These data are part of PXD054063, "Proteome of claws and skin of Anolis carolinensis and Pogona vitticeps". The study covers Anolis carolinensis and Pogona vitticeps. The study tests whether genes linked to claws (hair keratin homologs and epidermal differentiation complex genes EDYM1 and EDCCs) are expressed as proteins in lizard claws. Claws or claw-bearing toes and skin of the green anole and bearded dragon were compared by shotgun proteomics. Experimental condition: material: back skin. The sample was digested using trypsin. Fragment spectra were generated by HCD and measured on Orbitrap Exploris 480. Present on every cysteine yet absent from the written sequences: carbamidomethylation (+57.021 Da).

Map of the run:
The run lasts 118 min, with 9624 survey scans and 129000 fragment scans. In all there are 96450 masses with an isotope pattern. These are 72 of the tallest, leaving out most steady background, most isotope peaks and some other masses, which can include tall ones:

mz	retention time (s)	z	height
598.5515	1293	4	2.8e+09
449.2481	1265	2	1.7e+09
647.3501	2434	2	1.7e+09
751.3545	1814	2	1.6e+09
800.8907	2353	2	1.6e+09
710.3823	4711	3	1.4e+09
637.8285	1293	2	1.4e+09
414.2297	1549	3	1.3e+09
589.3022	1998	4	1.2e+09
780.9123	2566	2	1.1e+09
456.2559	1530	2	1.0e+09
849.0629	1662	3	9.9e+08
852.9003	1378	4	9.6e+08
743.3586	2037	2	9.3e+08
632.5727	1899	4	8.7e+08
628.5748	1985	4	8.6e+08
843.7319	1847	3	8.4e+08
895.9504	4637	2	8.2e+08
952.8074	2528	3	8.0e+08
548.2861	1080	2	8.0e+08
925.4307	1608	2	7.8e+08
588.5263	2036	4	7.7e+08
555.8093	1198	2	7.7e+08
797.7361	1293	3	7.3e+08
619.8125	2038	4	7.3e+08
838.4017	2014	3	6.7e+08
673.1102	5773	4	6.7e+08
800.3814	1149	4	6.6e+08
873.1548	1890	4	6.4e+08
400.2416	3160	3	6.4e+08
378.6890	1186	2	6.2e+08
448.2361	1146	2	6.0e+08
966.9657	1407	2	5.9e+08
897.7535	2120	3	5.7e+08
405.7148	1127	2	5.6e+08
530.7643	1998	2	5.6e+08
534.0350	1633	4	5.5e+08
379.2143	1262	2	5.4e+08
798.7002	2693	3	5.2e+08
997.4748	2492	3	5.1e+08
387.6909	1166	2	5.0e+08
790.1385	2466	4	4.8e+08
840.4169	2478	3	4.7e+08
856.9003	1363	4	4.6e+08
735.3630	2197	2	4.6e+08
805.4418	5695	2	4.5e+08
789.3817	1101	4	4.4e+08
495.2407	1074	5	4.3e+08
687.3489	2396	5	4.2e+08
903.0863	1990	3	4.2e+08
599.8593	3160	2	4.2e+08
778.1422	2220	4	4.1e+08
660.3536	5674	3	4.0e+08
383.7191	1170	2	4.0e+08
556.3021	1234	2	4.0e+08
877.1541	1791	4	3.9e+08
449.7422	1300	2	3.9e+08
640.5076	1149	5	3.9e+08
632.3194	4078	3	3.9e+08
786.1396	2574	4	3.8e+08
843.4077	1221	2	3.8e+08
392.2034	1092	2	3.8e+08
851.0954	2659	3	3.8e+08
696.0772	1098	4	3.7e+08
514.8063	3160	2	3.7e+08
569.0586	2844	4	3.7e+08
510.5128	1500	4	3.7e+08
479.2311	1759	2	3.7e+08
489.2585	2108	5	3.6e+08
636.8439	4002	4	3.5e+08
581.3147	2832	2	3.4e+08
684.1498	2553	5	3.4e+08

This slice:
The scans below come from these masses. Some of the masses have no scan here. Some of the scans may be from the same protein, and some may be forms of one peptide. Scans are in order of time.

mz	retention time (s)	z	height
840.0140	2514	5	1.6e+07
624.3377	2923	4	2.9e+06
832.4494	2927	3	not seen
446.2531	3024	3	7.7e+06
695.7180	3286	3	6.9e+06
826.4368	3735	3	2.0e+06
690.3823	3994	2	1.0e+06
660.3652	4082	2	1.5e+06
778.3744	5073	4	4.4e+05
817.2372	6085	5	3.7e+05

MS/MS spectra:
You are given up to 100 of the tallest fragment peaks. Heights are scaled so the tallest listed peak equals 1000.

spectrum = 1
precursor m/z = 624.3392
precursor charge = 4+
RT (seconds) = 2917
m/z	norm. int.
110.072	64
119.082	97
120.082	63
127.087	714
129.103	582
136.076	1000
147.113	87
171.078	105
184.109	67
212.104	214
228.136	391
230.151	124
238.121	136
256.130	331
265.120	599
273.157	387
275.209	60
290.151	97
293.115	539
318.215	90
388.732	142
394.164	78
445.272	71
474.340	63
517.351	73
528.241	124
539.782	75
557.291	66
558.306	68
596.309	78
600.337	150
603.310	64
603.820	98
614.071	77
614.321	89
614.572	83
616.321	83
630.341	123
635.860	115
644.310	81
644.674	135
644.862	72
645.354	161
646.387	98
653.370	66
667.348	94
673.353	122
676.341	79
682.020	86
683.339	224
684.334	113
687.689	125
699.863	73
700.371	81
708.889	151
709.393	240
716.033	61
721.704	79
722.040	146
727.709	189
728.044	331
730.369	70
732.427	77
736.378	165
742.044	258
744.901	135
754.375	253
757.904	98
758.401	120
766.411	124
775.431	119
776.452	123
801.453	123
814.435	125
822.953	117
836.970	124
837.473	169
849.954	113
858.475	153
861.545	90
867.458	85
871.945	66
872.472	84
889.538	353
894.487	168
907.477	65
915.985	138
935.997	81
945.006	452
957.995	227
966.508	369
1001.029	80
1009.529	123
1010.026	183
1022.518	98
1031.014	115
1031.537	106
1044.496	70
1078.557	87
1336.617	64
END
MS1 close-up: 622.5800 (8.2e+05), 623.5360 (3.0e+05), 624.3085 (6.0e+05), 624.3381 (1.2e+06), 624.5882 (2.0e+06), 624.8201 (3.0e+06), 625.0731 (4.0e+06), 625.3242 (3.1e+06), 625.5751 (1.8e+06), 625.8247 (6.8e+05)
Possible peptides:
- QIRQIHIPGSSAQPNIASGYTQK	0.90
Peak assignments: immonium Y at 136.076, y1-H2O at 129.103, b7 at 889.538, y7 at 754.375, b13++ 13C at 709.393, y6 at 683.339, b13++ at 708.889, b11-H2O++ at 600.337, b6++ at 388.732, b15++ at 814.435, internal PGSSAQ at 528.241, b6 at 776.452, b12-H2O++ at 635.860, a7 at 861.545, y10 at 1078.557, y1 at 147.113, y8 at 867.458, b13-NH3++ at 700.371, y5 at 596.309, y10++ at 539.782, b12++ at 644.862, b7++ at 445.272, immonium H at 110.072

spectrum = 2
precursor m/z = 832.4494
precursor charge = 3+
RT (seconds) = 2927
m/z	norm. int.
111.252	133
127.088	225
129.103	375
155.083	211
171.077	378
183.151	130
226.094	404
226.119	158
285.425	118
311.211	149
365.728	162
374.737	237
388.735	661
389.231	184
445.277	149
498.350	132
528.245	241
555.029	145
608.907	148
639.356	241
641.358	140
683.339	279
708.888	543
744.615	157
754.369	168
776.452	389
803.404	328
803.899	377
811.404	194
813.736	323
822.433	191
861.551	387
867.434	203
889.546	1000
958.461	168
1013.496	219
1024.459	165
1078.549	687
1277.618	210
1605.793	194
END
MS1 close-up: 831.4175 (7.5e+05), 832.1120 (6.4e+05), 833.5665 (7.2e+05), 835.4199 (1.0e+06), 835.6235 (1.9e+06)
Possible peptides:
- QIRQIHIPGSSAQPNIASGYTQK picked at isotope +1	0.60
- something else	0.40
Peak assignments: b7 at 889.546, y10 at 1078.549, b6++ at 388.735, b13++ at 708.888, b6 at 776.452, a7 at 861.551, y16++ 13C at 803.899, y1-H2O at 129.103, y16++ at 803.404, y6 at 683.339, internal PGSSAQ at 528.245, internal PG-CO at 127.088, internal PG at 155.083, y16 at 1605.793, y7 at 754.369, internal QP at 226.119, b7++ at 445.277

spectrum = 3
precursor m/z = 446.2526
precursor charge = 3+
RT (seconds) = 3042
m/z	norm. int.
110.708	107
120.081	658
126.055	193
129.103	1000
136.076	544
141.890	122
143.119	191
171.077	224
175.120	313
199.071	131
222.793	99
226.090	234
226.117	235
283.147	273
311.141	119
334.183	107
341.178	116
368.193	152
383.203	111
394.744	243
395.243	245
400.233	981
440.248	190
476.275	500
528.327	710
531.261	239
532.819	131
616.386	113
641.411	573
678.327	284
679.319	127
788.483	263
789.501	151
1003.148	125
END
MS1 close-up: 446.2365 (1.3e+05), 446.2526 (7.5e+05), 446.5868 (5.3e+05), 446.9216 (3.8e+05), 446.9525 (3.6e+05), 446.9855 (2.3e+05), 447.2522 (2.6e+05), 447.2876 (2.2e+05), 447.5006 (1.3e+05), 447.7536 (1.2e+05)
Possible peptides:
- QSGLYFIKPQR	0.99
Peak assignments: y3 at 400.233, y4 at 528.327, immonium F at 120.081, y5 at 641.411, immonium Y at 136.076, y7++ at 476.275, y1 at 175.120, b6-H2O at 678.327, internal YF-CO at 283.147, y6 at 788.483, y6++ 13C at 395.243, y6++ at 394.744, b5-H2O at 531.261, precursor-H2O+++ at 440.248, b4-H2O at 368.193, y8++ at 532.819, b2-NH3 at 199.071, internal YF at 311.141, y3-NH3 at 383.203

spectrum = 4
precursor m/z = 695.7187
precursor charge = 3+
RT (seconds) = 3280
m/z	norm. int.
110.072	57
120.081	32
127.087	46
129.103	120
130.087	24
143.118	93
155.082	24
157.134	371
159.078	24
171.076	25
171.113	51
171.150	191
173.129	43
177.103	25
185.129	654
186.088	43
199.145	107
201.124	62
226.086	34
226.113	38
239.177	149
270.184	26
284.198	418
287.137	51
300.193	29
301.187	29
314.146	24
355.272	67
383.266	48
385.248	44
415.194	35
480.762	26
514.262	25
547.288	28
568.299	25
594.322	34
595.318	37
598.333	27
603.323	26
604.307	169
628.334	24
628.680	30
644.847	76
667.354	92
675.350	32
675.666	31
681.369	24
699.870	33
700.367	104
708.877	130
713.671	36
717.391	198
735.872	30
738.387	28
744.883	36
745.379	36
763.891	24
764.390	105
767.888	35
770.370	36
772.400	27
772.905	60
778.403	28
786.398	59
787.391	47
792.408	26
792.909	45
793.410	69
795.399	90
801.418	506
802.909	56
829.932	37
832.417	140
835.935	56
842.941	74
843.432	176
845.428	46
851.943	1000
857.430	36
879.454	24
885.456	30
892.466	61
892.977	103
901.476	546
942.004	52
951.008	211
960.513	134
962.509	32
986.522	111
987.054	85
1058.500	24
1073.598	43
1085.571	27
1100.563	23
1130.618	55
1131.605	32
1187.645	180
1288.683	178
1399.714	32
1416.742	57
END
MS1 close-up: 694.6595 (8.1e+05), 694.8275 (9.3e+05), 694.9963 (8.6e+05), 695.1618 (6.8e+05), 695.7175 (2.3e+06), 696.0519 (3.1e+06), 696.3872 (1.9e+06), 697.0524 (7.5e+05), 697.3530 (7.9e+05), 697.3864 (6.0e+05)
Possible peptides:
- LAVVTGQQTGGIKDIGSRGDI	0.99
Peak assignments: y17++ at 851.943, b2 at 185.129, y18++ at 901.476, y16++ at 801.418, b3 at 284.198, a2 at 157.134, y19++ at 951.008, y7 at 717.391, internal VV-CO at 171.150, y12 at 1187.645, y13 at 1288.683, y17-NH3++ at 843.432, y6 at 604.307, y8 at 832.417, y9 at 960.513, y14++ at 708.877, y20++ at 986.522, internal VV at 199.145, y15-NH3++ at 764.390, y7-NH3 at 700.367, internal AV-CO at 143.118, y13++ at 644.847, y17-H2O++ at 842.941, y16-NH3++ 13C at 793.410, a4 at 355.272, internal VT at 201.124, y18-H2O++ at 892.466, y15++ at 772.905, y14 at 1416.742, y11 at 1130.618, y19-H2O++ at 942.004, internal TGQ at 287.137, internal AV at 171.113, b4 at 383.266, y16-NH3++ at 792.909, internal VT-CO at 173.129, y10 at 1073.598, internal GQ at 186.088, internal TGQQ at 415.194, y12++ at 594.322, y14-H2O++ at 699.870, y14-NH3 at 1399.714, internal VVT at 300.193, y5 at 547.288, internal AVV at 270.184, y9++ at 480.762, y16-H2O++ at 792.408, internal TG at 159.078, internal GQQ at 314.146

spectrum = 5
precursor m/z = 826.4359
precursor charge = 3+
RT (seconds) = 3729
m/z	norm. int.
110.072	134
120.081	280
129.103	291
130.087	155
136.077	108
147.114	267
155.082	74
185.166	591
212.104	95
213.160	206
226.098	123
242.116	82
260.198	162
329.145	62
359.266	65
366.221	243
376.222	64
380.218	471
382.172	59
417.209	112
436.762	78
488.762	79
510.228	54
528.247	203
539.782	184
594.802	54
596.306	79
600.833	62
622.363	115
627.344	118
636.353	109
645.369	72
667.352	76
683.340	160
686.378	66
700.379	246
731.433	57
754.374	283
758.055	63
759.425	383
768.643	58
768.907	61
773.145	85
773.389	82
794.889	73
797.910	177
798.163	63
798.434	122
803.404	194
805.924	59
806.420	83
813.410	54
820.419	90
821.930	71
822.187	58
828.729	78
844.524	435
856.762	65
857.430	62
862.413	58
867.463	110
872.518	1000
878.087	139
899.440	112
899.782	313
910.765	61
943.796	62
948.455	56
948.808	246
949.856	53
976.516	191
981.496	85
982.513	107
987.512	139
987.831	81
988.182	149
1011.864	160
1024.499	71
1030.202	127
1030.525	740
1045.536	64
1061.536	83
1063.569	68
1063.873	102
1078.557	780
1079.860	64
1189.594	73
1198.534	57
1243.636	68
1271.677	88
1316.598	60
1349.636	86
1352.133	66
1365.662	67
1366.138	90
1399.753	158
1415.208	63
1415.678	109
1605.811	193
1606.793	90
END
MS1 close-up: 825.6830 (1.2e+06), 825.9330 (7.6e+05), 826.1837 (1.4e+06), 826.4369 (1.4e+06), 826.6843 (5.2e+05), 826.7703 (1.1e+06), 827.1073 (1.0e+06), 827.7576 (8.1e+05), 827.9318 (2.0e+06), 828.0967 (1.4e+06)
Relative to scan 1, this peptide measures about 17.04 Da lighter. Recurring here: scan 1's y1, y5, y6, y7, y8, y10 and y10++. Moved by the same mass, divided by the ion's charge: that scan's b6 to 759.425, b6++ to 380.218, b7++ to 436.762, b12++ to 636.353, b13++ to 700.379.
Possible peptides:
- [Gln->pyro-Glu]-QIRQIHIPGSSAQPNIASGYTQK	0.99
Peak assignments: b7 at 872.518, y10 at 1078.557, b6++ at 380.218, a7 at 844.524, b6 at 759.425, y1-H2O at 129.103, y7 at 754.374, y1 at 147.114, b13++ at 700.379, internal PGSSAQ at 528.247, y16++ at 803.404, y16 at 1605.811, y19-NH3++ at 976.516, y10++ at 539.782, y6 at 683.340, b13 at 1399.753, y1-NH3 at 130.087, immonium H at 110.072, b12-H2O++ at 627.344, b5 at 622.363, y8 at 867.463, b12++ at 636.353, immonium Y at 136.077, internal PN at 212.104, precursor-H2O+++ at 820.419, b12 at 1271.677, y9 at 981.496, y10-NH3 at 1061.536, b15++ 13C at 806.420, internal PGS at 242.116, y5 at 596.306, b7++ at 436.762, internal PG at 155.082, y16-NH3++ at 794.889, y11-NH3 at 1189.594, y3 at 376.222, b11++ at 600.833, internal PGSS at 329.145, b15++ at 805.924, a6 at 731.433, y11-H2O++ at 594.802

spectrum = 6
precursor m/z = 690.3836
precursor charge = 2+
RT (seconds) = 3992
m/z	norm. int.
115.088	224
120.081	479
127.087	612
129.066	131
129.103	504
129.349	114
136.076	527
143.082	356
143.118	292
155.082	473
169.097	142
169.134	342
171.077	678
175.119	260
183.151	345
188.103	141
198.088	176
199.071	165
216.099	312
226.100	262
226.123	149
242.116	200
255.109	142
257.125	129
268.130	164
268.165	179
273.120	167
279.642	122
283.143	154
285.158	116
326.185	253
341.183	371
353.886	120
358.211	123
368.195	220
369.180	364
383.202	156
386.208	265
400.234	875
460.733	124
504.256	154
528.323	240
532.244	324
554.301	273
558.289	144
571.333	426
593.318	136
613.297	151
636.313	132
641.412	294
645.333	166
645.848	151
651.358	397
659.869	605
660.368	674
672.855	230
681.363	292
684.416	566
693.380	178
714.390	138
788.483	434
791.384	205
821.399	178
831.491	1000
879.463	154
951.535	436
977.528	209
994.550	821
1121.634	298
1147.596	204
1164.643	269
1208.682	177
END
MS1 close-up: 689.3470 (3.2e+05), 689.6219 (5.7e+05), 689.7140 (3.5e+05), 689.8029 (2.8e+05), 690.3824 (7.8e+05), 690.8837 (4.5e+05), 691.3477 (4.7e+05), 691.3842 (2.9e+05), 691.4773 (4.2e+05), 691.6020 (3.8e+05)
Compared with scan 3, the neutral mass is about 43.02 Da heavier. The peaks in common include that scan's y1 and y3. Shifted by that mass: scan 3's y4 to 571.333, y5 to 684.416, y6 to 831.491.
Possible peptides:
- QSGLYFIK[Carbamyl]PQR	0.90
Peak assignments: y6 at 831.491, y3 at 400.234, y7 at 994.550, y5 at 684.416, immonium Y at 136.076, immonium F at 120.081, y4 at 571.333, b4-NH3 at 369.180, b5-NH3 at 532.244, b2 at 216.099, precursor-H2O++ at 681.363, y4-NH3 at 554.301, y9 at 1164.643, b4 at 386.208, y1 at 175.119, b4-H2O at 368.195, y7-NH3 at 977.528, b2-H2O at 198.088, b3 at 273.120, b2-NH3 at 199.071, y3-NH3 at 383.202, b3-H2O at 255.109, a2 at 188.103, a4 at 358.211

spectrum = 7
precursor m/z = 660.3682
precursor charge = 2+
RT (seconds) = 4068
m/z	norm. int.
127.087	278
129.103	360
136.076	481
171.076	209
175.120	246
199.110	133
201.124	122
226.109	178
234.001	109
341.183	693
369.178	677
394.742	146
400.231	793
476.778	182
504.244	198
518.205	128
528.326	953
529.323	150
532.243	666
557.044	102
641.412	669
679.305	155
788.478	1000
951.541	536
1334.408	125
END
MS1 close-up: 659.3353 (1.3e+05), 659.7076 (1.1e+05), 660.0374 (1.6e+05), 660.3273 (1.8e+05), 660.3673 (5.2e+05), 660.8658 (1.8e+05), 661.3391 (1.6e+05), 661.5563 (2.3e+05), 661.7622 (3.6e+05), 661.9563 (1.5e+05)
Against scan 3, this peptide measures about 17.01 Da lighter. Recurring here: scan 3's y1, y3, y4, y5, y6 and y6++.
Possible peptides:
- [Gln->pyro-Glu]-QSGLYFIKPQR	0.90
Peak assignments: y6 at 788.478, y4 at 528.326, y3 at 400.231, a4 at 341.183, b4 at 369.178, y5 at 641.412, b5 at 532.243, y7 at 951.541, immonium Y at 136.076, y1 at 175.120, a2 at 171.076, a5 at 504.244, b6 at 679.305, y6++ at 394.742

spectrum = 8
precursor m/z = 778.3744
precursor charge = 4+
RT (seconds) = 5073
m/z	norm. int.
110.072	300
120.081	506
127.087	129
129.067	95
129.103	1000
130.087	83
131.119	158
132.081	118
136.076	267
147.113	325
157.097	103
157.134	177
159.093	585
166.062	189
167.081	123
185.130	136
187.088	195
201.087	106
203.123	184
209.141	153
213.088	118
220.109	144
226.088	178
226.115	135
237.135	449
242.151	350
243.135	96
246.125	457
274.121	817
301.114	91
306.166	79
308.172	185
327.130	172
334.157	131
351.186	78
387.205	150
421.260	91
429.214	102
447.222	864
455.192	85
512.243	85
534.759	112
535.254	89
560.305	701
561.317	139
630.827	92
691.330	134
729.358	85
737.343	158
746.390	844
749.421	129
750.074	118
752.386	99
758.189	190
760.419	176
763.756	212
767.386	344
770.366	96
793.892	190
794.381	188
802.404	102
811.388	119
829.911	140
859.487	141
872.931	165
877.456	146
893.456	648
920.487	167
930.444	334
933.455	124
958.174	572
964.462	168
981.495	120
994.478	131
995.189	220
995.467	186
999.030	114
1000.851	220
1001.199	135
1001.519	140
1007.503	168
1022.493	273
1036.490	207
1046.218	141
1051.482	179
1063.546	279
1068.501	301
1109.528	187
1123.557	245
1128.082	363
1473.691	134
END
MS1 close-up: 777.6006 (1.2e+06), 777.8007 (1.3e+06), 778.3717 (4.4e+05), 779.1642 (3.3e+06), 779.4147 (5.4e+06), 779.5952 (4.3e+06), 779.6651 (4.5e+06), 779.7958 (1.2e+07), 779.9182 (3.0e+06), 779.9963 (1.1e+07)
Possible peptides:
- SWIQYKEGFGHLSPNDQTEFWLGNEK	0.90
Peak assignments: y1-H2O at 129.103, y4 at 447.222, y6 at 746.390, b2 at 274.121, y5 at 560.305, y7 at 893.456, immonium W at 159.093, immonium F at 120.081, a2 at 246.125, internal IQ at 242.151, b13++ at 767.386, b16++ at 930.444, y1 at 147.113, immonium H at 110.072, y8 at 1022.493, immonium Y at 136.076, y9 at 1123.557, b18-NH3++ at 1036.490, y3-NH3++ at 187.088, b19++ at 1109.528, internal GHL at 308.172, y18-NH3++ at 1051.482, internal PND at 327.130, b15++ at 872.931, b3 at 387.205, b25-H2O++ at 1473.691, b17++ at 994.478, internal FW at 334.157, y4-H2O at 429.214, internal GNE at 301.114, internal PNDQ at 455.192, y6-NH3 at 729.358, y1-NH3 at 130.087

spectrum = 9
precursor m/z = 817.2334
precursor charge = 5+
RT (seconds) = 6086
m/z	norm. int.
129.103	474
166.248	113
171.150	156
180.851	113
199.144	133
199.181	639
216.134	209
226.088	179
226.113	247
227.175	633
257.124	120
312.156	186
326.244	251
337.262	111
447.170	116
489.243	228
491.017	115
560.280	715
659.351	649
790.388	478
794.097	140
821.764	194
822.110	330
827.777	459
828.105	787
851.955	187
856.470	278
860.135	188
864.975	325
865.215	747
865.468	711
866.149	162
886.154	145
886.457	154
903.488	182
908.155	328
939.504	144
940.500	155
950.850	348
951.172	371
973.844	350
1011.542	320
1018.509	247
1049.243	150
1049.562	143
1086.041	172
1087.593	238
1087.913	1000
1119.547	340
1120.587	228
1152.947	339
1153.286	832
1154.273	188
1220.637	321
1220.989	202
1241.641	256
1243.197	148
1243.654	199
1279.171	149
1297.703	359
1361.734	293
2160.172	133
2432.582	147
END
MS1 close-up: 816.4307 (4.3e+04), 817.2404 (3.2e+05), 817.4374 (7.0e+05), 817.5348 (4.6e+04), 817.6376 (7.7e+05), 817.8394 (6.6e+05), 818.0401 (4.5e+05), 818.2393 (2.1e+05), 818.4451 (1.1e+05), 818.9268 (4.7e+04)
Possible peptides:
- SKEIIDEIIRYENVILAHENTIQQLTDLMVANNNK	0.90
Peak assignments: b21+++ 13C at 828.105, y5 at 560.280, b22+++ at 865.468, y6 at 659.351, y7 at 790.388, y1-H2O at 129.103, b21+++ at 827.777, b22++ at 1297.703, b24+++ at 950.850, y10 at 1119.547, b23+++ at 908.155, b23++ at 1361.734, internal VIL at 326.244, y9 at 1018.509, y4 at 489.243, b2 at 216.134, b14++ at 851.955, y8 at 903.488, y8-NH3 at 886.457, b20+++ at 794.097

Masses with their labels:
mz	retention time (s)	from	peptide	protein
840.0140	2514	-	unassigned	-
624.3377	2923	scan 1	QIRQIHIPGSSAQPNIASGYTQK	FGG
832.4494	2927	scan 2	QIRQIHIPGSSAQPNIASGYTQK picked at isotope +1 (uncertain)	FGG, if the peptide is right
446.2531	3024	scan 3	QSGLYFIKPQR	FGG
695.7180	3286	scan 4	LAVVTGQQTGGIKDIGSRGDI	FGG
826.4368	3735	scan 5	[Gln->pyro-Glu]-QIRQIHIPGSSAQPNIASGYTQK	FGG
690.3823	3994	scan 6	QSGLYFIK[Carbamyl]PQR	FGG
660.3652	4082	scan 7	[Gln->pyro-Glu]-QSGLYFIKPQR	FGG
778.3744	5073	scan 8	SWIQYKEGFGHLSPNDQTEFWLGNEK	FGG
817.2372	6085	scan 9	SKEIIDEIIRYENVILAHENTIQQLTDLMVANNNK	FGG

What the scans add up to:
- Scans 1, 3, 4, 5, 6, 7, 8 and 9: 5 peptides of Fibrinogen gamma chain (FGG, A0A6J0SKW6). These scans cover residues 84-141, 184-194, 228-253 and 414-434 of its 434 residues. Scan 2 may belong here too.